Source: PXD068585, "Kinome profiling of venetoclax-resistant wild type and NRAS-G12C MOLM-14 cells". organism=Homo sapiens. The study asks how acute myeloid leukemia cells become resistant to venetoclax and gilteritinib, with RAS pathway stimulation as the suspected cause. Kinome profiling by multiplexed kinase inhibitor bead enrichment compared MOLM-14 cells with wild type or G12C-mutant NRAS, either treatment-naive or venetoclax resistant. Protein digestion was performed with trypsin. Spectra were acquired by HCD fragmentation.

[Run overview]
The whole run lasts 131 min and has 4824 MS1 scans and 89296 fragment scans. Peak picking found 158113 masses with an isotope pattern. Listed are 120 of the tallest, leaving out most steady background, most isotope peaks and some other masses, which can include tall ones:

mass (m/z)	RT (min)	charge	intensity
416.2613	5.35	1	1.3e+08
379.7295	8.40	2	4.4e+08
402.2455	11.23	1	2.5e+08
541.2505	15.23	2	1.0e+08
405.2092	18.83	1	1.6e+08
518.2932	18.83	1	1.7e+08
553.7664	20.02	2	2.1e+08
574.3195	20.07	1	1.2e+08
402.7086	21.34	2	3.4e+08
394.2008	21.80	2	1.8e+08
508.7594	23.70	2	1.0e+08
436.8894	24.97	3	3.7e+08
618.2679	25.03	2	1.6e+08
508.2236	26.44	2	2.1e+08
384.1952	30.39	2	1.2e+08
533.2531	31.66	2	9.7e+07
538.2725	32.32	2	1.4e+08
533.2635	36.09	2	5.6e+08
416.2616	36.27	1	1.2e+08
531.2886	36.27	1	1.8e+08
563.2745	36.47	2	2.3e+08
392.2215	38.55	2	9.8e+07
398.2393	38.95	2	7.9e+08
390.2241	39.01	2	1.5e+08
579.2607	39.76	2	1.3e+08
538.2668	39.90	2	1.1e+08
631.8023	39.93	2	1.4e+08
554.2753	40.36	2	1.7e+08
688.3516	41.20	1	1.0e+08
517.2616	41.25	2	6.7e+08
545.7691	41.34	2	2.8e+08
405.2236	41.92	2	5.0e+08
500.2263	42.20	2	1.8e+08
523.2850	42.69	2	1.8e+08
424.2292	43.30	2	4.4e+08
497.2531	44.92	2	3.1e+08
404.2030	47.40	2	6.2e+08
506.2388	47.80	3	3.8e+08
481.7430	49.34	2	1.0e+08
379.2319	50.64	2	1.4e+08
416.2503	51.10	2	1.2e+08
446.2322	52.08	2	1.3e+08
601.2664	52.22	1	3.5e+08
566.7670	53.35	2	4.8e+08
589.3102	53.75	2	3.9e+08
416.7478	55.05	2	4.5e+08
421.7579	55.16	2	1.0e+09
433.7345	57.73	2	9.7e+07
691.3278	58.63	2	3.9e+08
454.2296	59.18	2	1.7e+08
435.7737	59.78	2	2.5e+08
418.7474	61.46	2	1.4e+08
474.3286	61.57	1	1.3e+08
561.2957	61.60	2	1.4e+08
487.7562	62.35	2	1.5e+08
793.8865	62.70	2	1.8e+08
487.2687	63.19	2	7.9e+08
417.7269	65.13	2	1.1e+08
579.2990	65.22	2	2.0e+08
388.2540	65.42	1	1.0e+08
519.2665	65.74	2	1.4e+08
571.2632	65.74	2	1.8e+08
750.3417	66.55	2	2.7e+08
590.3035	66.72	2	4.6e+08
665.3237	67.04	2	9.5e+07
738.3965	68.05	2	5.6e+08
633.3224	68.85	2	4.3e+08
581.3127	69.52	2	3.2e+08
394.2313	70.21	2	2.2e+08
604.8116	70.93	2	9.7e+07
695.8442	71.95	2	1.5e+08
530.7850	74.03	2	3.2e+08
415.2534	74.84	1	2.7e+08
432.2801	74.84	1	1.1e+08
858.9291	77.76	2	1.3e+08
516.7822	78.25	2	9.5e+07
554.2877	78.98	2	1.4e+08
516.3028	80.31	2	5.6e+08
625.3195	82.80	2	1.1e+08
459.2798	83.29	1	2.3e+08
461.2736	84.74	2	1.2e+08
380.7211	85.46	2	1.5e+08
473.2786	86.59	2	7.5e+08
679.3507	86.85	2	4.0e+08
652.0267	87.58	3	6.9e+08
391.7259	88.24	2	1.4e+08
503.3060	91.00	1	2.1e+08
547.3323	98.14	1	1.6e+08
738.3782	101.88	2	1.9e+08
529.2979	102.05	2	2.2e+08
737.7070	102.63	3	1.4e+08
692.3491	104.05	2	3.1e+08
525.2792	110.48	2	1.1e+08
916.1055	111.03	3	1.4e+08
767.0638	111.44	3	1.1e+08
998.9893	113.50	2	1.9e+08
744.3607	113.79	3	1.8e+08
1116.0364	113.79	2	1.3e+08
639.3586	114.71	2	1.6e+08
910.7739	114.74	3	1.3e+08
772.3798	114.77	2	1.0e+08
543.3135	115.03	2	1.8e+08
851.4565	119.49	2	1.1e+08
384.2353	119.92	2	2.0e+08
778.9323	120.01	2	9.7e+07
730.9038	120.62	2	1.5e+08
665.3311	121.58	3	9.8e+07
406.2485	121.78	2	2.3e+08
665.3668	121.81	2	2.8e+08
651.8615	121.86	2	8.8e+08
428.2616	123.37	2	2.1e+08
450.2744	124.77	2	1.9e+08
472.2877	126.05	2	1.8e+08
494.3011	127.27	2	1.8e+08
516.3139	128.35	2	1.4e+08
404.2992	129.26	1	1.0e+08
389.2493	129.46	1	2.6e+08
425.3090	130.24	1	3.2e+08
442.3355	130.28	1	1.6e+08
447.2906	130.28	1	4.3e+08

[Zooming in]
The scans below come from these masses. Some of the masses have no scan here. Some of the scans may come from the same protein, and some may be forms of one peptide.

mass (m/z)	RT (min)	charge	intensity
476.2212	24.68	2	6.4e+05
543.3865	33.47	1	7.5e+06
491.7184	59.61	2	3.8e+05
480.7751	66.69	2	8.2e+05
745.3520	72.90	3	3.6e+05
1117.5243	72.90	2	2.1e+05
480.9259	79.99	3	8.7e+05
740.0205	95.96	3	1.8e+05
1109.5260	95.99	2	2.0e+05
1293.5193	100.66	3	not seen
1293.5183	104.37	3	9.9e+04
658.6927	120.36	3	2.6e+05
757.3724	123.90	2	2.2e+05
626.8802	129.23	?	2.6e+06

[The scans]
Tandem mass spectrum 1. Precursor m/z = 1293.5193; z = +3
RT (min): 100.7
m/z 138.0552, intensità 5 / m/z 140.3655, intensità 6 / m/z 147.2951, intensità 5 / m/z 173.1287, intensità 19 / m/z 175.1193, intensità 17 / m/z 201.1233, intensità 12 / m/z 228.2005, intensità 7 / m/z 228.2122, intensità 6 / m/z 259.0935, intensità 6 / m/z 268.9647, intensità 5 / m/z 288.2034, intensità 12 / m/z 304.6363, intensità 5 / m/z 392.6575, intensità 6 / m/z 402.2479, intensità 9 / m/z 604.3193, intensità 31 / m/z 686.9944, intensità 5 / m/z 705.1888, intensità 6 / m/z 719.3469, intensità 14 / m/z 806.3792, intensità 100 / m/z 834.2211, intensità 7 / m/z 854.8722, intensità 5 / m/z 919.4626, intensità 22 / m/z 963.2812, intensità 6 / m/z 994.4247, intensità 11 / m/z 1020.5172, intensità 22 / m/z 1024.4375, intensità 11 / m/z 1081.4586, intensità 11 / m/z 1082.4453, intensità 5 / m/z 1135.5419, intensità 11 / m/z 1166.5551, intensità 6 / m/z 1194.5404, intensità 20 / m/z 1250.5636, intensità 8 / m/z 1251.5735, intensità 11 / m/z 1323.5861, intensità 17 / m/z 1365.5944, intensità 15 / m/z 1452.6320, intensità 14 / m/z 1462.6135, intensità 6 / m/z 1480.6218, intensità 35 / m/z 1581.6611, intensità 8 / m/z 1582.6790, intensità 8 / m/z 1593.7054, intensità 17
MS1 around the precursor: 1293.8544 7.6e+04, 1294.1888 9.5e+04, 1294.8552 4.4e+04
Proposed sequence: TVAQQHDEDGIEEEDDDDDEIDDDDTISDW(ox)NLR (90%)
Protein: Transportin-1 (TNPO1, Q92973)
Marked peaks: 173.1287 -> a2; 175.1193 -> y1; 201.1233 -> b2; 259.0935 -> internal EE; 288.2034 -> y2; 402.2479 -> y3; 604.3193 -> y4; 719.3469 -> y5; 806.3792 -> y6; 919.4626 -> y7; 1020.5172 -> y8; 1024.4375 -> b9; 1081.4586 -> b10; 1135.5419 -> y9; 1194.5404 -> b11; 1250.5636 -> y10; 1251.5735 -> y10 isotope; 1323.5861 -> b12; 1365.5944 -> y11; 1452.6320 -> b13; 1462.6135 -> y12-H2O; 1480.6218 -> y12; 1581.6611 -> b14; 1593.7054 -> y13

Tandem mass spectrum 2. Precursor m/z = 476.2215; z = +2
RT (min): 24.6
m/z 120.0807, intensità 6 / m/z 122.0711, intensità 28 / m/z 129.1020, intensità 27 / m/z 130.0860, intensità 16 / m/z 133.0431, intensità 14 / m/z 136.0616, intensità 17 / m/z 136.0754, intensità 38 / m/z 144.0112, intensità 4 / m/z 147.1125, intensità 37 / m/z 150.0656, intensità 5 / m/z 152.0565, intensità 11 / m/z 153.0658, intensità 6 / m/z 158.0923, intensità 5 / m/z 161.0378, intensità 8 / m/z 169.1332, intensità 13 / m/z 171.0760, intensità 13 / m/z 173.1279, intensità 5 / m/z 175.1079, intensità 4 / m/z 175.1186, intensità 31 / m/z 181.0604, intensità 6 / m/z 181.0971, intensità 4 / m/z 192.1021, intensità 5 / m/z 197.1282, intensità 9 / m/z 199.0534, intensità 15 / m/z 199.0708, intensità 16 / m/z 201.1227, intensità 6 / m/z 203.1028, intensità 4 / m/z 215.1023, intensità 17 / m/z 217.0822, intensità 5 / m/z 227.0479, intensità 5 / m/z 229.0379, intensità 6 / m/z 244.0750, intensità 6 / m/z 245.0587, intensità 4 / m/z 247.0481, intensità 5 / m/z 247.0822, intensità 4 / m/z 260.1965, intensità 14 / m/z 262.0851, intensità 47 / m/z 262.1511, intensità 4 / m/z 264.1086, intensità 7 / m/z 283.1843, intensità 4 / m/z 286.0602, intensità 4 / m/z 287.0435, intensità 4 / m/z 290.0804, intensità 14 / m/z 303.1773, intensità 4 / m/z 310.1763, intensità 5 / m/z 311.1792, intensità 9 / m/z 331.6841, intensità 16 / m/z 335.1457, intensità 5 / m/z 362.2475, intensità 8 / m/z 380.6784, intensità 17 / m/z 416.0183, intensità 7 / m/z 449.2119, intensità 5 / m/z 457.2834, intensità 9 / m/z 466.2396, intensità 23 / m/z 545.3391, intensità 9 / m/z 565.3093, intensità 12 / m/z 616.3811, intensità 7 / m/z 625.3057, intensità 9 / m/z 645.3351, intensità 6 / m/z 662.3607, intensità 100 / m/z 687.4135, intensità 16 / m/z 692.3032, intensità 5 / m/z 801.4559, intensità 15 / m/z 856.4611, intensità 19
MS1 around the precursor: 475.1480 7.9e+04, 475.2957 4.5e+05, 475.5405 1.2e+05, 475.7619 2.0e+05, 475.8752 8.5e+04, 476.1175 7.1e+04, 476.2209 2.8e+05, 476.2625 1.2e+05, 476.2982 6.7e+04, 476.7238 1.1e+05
Proposed sequence: C(cam)EPVYQR (99%)
Protein: Transportin-1 (TNPO1, Q92973) (or a close relative)
Marked peaks: 133.0431 -> a1; 136.0754 -> imm. Y; 158.0923 -> y1-NH3; 175.1186 -> y1; 262.0851 -> a2; 290.0804 -> b2; 303.1773 -> y2; 331.6841 -> y5++; 449.2119 -> y3-NH3; 466.2396 -> y3; 565.3093 -> y4; 645.3351 -> y5-NH3; 662.3607 -> y5

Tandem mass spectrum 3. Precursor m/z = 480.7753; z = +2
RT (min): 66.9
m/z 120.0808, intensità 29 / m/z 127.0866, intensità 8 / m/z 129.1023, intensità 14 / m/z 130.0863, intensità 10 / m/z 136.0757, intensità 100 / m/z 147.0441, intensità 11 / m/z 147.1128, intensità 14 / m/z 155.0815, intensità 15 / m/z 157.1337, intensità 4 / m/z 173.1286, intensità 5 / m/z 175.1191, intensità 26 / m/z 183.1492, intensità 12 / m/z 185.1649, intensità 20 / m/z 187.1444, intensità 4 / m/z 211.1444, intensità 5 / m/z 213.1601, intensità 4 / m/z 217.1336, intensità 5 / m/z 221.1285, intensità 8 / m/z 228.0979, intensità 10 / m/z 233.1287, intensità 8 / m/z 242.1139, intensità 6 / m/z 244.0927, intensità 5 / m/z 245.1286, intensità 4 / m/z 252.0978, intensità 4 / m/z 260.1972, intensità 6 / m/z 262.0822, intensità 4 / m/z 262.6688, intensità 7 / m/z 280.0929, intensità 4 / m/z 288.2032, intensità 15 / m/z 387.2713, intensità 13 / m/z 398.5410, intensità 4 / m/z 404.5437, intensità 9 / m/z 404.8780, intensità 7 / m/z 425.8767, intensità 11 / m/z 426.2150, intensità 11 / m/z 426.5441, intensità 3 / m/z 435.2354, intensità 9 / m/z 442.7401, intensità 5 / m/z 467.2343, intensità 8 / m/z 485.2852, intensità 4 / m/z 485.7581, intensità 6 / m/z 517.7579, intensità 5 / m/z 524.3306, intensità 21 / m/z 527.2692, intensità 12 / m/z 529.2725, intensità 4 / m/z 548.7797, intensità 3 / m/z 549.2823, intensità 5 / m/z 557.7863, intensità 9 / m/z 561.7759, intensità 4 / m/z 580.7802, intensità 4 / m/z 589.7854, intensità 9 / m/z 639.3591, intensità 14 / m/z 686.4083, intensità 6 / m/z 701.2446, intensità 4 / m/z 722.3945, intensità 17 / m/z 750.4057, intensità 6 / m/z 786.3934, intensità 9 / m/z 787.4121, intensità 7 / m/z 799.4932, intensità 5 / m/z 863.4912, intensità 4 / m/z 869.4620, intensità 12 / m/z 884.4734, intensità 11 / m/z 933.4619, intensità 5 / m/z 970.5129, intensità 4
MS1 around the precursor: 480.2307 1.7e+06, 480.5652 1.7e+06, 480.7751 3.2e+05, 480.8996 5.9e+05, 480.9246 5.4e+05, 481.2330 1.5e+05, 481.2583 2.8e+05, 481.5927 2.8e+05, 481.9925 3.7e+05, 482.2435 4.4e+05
Proposed sequence: PLM(ox)TELLK (70%)
Protein: Transportin-1 (TNPO1, Q92973) (or a close relative), if the peptide is right
Marked peaks: 129.1023 -> y1-H2O; 130.0863 -> y1-NH3; 147.1128 -> y1; 183.1492 -> a2; 211.1444 -> b2; 260.1972 -> y2; 686.4083 -> y6-CH4SO; 750.4057 -> y6; 799.4932 -> y7-CH4SO; 863.4912 -> y7

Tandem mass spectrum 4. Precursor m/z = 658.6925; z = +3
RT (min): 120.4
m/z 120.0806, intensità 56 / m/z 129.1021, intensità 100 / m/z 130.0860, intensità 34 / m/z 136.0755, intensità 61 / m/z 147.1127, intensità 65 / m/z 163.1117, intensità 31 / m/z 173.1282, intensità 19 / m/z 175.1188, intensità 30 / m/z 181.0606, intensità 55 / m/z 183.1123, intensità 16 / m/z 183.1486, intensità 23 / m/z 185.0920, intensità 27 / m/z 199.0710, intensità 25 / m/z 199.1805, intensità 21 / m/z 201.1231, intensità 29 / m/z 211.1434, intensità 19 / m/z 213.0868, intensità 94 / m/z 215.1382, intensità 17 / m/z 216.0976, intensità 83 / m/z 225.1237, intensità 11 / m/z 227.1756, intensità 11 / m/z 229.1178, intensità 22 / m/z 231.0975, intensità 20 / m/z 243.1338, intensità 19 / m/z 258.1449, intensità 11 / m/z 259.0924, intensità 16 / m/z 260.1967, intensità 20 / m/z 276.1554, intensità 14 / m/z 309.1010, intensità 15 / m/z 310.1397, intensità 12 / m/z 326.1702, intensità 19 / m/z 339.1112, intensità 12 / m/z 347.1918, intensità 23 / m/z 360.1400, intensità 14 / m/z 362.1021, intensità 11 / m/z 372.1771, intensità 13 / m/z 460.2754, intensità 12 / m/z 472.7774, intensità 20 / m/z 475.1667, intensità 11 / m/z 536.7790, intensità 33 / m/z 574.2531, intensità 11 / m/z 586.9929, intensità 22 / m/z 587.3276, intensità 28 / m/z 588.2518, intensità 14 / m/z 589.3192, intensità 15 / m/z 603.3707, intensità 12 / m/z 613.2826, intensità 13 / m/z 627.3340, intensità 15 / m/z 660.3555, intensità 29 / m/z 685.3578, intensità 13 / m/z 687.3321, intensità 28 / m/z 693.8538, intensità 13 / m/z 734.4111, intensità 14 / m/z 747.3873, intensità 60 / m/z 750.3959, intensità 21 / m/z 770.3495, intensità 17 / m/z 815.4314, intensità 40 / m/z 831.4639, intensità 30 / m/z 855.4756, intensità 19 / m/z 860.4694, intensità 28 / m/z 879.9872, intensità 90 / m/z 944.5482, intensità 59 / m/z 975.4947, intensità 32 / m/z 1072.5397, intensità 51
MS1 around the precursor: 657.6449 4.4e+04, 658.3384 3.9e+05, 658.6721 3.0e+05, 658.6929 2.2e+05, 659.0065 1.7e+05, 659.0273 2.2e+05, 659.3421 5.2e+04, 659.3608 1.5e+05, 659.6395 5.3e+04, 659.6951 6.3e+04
Proposed sequence: SQPPDTYLKPLMTELLK (90%)
Protein: Transportin-1 (TNPO1, Q92973)
Marked peaks: 129.1021 -> y1-H2O; 130.0860 -> y1-NH3; 136.0755 -> imm. Y; 147.1127 -> y1; 199.0710 -> b2-NH3; 216.0976 -> b2; 260.1967 -> y2; 310.1397 -> internal PPD; 472.7774 -> y8++; 574.2531 -> internal PPDTY; 586.9929 -> y15+++; 587.3276 -> y15+++ isotope; 603.3707 -> y5; 685.3578 -> internal PLMTEL; 687.3321 -> internal PPDTYL; 734.4111 -> y6; 831.4639 -> y14++; 879.9872 -> y15++; 944.5482 -> y8

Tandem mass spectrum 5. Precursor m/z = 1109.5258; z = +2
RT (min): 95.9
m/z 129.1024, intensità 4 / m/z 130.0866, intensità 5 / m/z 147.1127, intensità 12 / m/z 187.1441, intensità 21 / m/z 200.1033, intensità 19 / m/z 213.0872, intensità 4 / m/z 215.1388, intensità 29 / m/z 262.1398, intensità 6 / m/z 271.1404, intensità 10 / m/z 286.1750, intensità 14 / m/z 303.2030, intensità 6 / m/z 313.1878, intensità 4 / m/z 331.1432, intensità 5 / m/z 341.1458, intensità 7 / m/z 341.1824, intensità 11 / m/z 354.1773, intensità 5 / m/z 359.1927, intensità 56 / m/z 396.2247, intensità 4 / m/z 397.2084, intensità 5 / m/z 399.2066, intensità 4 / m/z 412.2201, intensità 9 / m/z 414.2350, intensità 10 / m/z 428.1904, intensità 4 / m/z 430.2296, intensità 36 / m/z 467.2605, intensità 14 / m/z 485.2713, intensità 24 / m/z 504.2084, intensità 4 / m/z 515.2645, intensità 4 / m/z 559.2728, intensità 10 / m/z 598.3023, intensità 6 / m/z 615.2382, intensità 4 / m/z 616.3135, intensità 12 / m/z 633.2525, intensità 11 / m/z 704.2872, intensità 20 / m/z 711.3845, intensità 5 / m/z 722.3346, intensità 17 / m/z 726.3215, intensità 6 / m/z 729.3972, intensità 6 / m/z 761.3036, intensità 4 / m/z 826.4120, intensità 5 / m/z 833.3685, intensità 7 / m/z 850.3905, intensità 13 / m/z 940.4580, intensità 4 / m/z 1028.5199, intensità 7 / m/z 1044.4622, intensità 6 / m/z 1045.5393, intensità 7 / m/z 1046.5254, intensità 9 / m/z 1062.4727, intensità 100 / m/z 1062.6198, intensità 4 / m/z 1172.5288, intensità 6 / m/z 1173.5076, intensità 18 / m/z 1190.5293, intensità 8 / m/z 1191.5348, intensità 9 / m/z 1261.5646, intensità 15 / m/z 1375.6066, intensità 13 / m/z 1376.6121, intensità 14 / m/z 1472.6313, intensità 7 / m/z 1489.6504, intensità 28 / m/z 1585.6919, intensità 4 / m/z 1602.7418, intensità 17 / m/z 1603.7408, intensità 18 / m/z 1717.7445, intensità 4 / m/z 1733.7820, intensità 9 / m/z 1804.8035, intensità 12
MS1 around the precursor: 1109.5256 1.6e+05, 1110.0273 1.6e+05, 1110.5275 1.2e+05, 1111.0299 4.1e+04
Proposed sequence: TLAQAMLNNAQPDQYEAPDK (99%)
Protein: Transportin-1 (TNPO1, Q92973)
Marked peaks: 129.1024 -> y1-H2O; 130.0866 -> y1-NH3; 147.1127 -> y1; 187.1441 -> a2; 200.1033 -> internal AQ; 213.0872 -> internal PD; 215.1388 -> b2; 262.1398 -> y2; 271.1404 -> internal AQA; 286.1750 -> b3; 313.1878 -> internal LAQ; 331.1432 -> internal QAM; 341.1458 -> internal QPD; 341.1824 -> y3-H2O; 359.1927 -> y3; 396.2247 -> b4-H2O; 397.2084 -> b4-NH3; 412.2201 -> y4-H2O; 414.2350 -> b4; 428.1904 -> internal NNAQ; 430.2296 -> y4; 467.2605 -> b5-H2O; 485.2713 -> b5; 504.2084 -> internal PDQY; 559.2728 -> y5; 598.3023 -> b6-H2O; 616.3135 -> b6; 633.2525 -> internal PDQYE; 704.2872 -> internal PDQYEA; 711.3845 -> b7-H2O; 722.3346 -> y6; 729.3972 -> b7; 826.4120 -> b8-NH3; 833.3685 -> y7-NH3; 850.3905 -> y7; 940.4580 -> b9-NH3; 1028.5199 -> b10; 1044.4622 -> y9-H2O; 1062.4727 -> y9; 1172.5288 -> y10-H2O; 1173.5076 -> y10-NH3; 1190.5293 -> y10; 1191.5348 -> y10 isotope; 1261.5646 -> y11; 1375.6066 -> y12; 1376.6121 -> y12 isotope; 1472.6313 -> y13-NH3; 1489.6504 -> y13; 1602.7418 -> y14; 1603.7408 -> y14 isotope; 1733.7820 -> y15; 1804.8035 -> y16

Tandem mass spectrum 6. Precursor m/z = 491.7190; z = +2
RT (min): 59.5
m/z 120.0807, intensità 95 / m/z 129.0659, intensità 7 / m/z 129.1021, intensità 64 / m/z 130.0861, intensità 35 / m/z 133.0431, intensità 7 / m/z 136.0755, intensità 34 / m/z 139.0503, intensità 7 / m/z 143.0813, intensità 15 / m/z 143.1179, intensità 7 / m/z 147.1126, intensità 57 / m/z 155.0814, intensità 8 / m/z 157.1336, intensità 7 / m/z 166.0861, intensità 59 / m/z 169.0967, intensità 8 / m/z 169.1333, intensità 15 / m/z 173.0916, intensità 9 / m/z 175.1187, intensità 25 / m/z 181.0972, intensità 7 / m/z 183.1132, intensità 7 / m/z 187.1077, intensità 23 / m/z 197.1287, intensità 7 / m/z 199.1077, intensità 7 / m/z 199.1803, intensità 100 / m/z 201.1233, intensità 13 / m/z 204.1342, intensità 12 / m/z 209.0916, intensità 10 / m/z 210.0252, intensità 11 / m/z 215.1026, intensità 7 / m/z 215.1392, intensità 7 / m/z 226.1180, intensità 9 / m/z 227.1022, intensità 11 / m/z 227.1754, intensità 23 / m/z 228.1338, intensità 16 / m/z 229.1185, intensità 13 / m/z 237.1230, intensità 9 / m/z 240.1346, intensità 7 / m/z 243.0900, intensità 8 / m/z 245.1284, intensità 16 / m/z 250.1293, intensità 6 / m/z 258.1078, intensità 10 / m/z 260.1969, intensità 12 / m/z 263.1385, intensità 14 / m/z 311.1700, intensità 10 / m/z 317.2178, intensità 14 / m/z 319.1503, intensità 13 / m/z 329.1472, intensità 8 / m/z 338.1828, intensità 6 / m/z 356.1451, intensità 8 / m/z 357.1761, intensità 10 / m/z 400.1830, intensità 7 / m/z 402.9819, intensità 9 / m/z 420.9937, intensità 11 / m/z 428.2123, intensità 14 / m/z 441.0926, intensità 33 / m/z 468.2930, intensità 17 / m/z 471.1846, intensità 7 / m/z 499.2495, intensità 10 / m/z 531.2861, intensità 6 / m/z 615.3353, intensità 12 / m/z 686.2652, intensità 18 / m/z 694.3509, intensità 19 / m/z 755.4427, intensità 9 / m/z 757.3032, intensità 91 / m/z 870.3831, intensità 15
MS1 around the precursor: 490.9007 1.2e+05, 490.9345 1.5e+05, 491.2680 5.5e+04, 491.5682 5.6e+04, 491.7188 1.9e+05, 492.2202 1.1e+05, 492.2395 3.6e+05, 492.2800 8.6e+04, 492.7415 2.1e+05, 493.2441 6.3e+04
Proposed sequence: VQEAAC(cam)SAF (85%)
Protein: Transportin-1 (TNPO1, Q92973) (or a close relative)
Marked peaks: 120.0807 -> imm. F; 133.0431 -> imm. C(cam); 166.0861 -> y1; 228.1338 -> b2; 237.1230 -> y2; 357.1761 -> b3; 428.2123 -> b4; 499.2495 -> b5

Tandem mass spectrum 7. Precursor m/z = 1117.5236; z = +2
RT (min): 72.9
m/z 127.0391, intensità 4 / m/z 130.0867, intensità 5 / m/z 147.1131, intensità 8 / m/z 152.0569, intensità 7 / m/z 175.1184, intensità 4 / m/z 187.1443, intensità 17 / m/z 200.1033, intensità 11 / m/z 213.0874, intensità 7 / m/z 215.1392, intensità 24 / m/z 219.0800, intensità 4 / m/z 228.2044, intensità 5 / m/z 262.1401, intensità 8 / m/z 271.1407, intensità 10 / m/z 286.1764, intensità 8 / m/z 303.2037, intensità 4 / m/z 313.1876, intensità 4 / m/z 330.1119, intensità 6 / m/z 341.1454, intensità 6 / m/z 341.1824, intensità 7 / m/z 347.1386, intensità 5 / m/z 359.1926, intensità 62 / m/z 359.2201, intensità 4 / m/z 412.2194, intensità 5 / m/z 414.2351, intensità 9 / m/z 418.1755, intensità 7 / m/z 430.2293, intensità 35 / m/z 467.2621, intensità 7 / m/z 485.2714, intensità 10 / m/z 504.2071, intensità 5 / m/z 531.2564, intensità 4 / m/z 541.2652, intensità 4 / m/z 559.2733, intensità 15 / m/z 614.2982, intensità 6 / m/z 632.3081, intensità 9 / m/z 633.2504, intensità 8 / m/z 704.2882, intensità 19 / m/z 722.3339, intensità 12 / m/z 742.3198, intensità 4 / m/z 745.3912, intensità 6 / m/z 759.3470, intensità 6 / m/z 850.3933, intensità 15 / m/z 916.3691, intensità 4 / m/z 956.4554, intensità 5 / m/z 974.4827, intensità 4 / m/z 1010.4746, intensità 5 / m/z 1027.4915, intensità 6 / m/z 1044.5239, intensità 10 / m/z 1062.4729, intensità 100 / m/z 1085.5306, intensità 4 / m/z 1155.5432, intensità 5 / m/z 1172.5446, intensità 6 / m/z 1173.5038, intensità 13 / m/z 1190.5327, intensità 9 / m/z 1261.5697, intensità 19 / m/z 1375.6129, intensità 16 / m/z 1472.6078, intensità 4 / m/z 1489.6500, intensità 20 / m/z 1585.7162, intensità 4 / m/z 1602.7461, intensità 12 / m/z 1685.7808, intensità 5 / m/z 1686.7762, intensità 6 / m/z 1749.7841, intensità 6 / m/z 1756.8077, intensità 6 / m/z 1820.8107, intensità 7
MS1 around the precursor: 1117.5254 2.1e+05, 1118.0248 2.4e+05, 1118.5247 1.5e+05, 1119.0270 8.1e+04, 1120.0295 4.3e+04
Against scan 5, the neutral mass is about 16.00 Da heavier. Recurring here: that scan's y6, y7, y9, y10, y11, y12, y13 and y14. Moved by the same mass: that scan's b6 to 632.3081, b7 to 745.3912, b10 to 1044.5239, y15 to 1749.7841, y16 to 1820.8107.
Proposed sequence: TLAQAM(ox)LNNAQPDQYEAPDK (99%)
Protein: Transportin-1 (TNPO1, Q92973)
Marked peaks: 130.0867 -> y1-NH3; 147.1131 -> y1; 187.1443 -> a2; 200.1033 -> internal AQ; 213.0874 -> internal PD; 215.1392 -> b2; 219.0800 -> internal AM(ox); 262.1401 -> y2; 271.1407 -> internal AQA; 286.1764 -> b3; 313.1876 -> internal LAQ; 341.1454 -> internal QPD; 341.1824 -> y3-H2O; 347.1386 -> internal QAM(ox); 359.1926 -> y3; 412.2194 -> y4-H2O; 414.2351 -> b4; 418.1755 -> internal AQAM(ox); 430.2293 -> y4; 467.2621 -> b5-H2O; 485.2714 -> b5; 504.2071 -> internal PDQY; 541.2652 -> y5-H2O; 559.2733 -> y5; 614.2982 -> b6-H2O; 632.3081 -> b6; 633.2504 -> internal PDQYE; 704.2882 -> internal PDQYEA; 722.3339 -> y6; 745.3912 -> b7; 850.3933 -> y7; 956.4554 -> b9-NH3; 1027.4915 -> b10-NH3; 1044.5239 -> b10; 1062.4729 -> y9; 1085.5306 -> prec-CH4SO++; 1155.5432 -> b11-NH3; 1173.5038 -> y10-NH3; 1190.5327 -> y10; 1261.5697 -> y11; 1375.6129 -> y12; 1489.6500 -> y13; 1585.7162 -> y14-NH3; 1602.7461 -> y14; 1685.7808 -> y15-CH4SO; 1686.7762 -> y15-CH4SO isotope; 1749.7841 -> y15; 1756.8077 -> y16-CH4SO; 1820.8107 -> y16

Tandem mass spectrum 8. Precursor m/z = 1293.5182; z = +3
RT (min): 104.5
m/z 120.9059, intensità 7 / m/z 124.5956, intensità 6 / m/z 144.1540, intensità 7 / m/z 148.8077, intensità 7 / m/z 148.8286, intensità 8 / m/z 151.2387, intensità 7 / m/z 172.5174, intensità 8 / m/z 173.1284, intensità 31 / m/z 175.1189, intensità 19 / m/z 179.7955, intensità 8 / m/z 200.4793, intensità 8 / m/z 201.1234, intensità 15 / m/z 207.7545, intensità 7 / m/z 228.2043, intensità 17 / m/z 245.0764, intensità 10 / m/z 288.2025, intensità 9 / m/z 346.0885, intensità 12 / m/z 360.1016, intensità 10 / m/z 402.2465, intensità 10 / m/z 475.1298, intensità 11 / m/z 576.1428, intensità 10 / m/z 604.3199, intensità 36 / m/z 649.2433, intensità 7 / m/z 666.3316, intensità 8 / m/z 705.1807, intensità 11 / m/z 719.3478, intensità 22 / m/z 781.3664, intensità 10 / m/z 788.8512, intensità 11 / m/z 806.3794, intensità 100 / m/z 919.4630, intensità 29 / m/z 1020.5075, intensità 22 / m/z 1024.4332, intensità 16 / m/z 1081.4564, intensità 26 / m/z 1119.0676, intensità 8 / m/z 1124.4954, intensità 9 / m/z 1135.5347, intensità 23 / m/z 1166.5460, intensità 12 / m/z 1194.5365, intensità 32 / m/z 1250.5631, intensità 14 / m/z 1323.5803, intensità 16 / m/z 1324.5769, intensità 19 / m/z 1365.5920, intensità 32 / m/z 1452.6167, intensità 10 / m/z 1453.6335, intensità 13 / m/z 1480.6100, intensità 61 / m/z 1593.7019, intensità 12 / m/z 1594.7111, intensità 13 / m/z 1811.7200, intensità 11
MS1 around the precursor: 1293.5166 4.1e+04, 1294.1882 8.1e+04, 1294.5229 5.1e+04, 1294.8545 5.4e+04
The same precursor as scan 1, but 4 min later. The peaks in common include scan 1's y6, y7, y8, y9, y10, y11, y12 and y13.
Proposed sequence: TVAQQHDEDGIEEEDDDDDEIDDDDTISDW(ox)NLR (90%)
Protein: Transportin-1 (TNPO1, Q92973)
Marked peaks: 173.1284 -> a2; 175.1189 -> y1; 201.1234 -> b2; 245.0764 -> internal DE; 288.2025 -> y2; 346.0885 -> internal DDD; 360.1016 -> internal DED; 402.2465 -> y3; 475.1298 -> internal EDDD; 604.3199 -> y4; 719.3478 -> y5; 806.3794 -> y6; 919.4630 -> y7; 1020.5075 -> y8; 1024.4332 -> b9; 1081.4564 -> b10; 1135.5347 -> y9; 1166.5460 -> a11; 1194.5365 -> b11; 1250.5631 -> y10; 1323.5803 -> b12; 1324.5769 -> b12 isotope; 1365.5920 -> y11; 1452.6167 -> b13; 1480.6100 -> y12; 1593.7019 -> y13; 1594.7111 -> y13 isotope; 1811.7200 -> b16

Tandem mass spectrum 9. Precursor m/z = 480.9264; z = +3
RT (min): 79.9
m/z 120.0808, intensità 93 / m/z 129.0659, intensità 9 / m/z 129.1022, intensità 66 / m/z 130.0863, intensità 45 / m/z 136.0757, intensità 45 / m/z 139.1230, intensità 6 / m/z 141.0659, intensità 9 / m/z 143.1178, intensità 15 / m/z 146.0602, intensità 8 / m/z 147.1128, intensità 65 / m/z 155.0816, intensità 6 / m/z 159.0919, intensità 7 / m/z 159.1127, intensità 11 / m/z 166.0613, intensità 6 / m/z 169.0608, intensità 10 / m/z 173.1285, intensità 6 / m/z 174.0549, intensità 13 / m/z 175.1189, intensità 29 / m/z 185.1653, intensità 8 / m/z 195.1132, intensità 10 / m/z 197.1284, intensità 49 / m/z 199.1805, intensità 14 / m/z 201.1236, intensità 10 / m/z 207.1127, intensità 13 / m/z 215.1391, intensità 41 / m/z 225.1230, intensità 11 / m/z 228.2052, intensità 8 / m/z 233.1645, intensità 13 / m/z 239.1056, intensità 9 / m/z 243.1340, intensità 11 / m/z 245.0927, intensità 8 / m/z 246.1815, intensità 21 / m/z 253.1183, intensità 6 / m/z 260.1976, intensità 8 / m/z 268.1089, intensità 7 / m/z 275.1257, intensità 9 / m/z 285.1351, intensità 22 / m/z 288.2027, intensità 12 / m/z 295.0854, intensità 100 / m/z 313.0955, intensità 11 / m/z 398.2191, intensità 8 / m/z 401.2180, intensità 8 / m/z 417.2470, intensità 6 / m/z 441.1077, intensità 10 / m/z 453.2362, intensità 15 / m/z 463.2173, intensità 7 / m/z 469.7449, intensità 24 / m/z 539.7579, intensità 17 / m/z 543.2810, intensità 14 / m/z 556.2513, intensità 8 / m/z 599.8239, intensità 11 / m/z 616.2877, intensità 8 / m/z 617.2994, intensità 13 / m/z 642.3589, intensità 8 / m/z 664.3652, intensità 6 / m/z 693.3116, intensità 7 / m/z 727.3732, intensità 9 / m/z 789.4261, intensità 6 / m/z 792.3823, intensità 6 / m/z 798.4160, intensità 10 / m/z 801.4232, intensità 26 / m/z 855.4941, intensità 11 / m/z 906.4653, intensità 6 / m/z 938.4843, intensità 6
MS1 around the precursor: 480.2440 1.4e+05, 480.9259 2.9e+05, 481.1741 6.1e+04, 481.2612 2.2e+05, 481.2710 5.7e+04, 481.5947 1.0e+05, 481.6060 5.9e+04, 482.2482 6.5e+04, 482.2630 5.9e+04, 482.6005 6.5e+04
Proposed sequence: ELLFHHEW(kyn)VVK (85%)
Protein: Transportin-1 (TNPO1, Q92973)
Marked peaks: 120.0808 -> imm. F; 129.1022 -> y1-H2O; 130.0863 -> y1-NH3; 147.1128 -> y1; 159.0919 -> imm. W; 173.1285 -> y3++; 215.1391 -> a2; 225.1230 -> b2-H2O; 243.1340 -> b2; 246.1815 -> y2; 398.2191 -> internal LFH; 401.2180 -> y6++; 469.7449 -> y7++; 539.7579 -> b8-H2O++; 543.2810 -> y8++; 556.2513 -> internal HEW(kyn)V; 599.8239 -> y9++; 664.3652 -> y5; 801.4232 -> y6; 938.4843 -> y7

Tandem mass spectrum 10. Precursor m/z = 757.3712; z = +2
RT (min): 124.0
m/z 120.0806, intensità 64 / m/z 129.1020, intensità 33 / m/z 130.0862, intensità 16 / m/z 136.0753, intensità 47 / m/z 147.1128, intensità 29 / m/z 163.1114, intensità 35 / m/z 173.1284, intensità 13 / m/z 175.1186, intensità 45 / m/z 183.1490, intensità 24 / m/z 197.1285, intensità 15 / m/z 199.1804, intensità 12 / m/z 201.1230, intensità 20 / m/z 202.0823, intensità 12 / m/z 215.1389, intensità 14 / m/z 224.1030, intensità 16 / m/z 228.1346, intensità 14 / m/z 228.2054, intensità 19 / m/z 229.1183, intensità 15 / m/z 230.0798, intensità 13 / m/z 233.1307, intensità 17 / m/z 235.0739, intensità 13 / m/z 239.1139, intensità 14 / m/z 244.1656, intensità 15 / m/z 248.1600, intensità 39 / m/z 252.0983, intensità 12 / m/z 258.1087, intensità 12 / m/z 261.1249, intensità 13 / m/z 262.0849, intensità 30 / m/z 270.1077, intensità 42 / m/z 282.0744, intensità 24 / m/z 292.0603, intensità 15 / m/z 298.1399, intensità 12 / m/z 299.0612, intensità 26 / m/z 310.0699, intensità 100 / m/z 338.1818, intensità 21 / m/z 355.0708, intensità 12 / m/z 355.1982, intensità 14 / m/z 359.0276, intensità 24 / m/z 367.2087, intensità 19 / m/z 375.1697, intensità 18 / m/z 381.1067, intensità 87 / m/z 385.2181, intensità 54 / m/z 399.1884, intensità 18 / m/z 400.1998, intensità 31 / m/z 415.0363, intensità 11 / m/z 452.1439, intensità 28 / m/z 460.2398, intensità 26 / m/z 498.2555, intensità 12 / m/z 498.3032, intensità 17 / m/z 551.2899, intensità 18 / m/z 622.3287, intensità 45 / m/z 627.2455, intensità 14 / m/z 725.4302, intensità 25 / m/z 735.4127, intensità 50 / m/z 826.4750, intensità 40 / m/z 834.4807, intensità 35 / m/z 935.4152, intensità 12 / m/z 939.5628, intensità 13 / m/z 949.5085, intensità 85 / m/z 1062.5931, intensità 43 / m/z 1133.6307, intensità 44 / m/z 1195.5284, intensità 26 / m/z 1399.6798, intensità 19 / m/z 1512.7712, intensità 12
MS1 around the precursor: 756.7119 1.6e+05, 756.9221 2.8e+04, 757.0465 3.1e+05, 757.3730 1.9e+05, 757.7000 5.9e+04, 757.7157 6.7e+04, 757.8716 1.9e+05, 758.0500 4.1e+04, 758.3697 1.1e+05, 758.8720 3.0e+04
Proposed sequence: C(triox)SAAALDVLANVYR (85%)
Protein: Transportin-1 (TNPO1, Q92973)
Marked peaks: 136.0753 -> imm. Y; 175.1186 -> y1; 201.1230 -> internal LD-CO; 229.1183 -> internal LD; 282.0744 -> a3; 292.0603 -> b3-H2O; 310.0699 -> b3; 338.1818 -> y2; 381.1067 -> b4; 452.1439 -> b5; 551.2899 -> y4; 622.3287 -> y5; 735.4127 -> y6; 834.4807 -> y7; 949.5085 -> y8; 1062.5931 -> y9; 1133.6307 -> y10

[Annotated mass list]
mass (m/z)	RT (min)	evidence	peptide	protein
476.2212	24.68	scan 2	C(cam)EPVYQR	TNPO1 (or a close relative)
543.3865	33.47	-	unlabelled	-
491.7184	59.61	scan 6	VQEAAC(cam)SAF	TNPO1 (or a close relative)
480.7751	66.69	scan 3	PLM(ox)TELLK (uncertain)	TNPO1 (or a close relative), if the peptide is right
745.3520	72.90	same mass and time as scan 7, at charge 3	TLAQAM(ox)LNNAQPDQYEAPDK	TNPO1
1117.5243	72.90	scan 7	TLAQAM(ox)LNNAQPDQYEAPDK	TNPO1
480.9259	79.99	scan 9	ELLFHHEW(kyn)VVK	TNPO1
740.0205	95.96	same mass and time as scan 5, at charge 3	TLAQAMLNNAQPDQYEAPDK	TNPO1
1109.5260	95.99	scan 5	TLAQAMLNNAQPDQYEAPDK	TNPO1
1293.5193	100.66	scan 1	TVAQQHDEDGIEEEDDDDDEIDDDDTISDW(ox)NLR	TNPO1
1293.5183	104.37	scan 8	TVAQQHDEDGIEEEDDDDDEIDDDDTISDW(ox)NLR	TNPO1
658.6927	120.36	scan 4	SQPPDTYLKPLMTELLK	TNPO1
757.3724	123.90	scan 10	C(triox)SAAALDVLANVYR	TNPO1
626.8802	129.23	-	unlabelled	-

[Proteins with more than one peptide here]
- Scans 1, 2, 4, 5, 6, 7, 8, 9 and 10: 7 peptides of Transportin-1 (TNPO1, Q92973). These scans cover residues 352-384, 386-399, 412-422, 479-495, 504-512, 613-619 and 627-646 of its 898 residues. 2 of the peptides could also come from a close relative. Scan 3 may belong here too.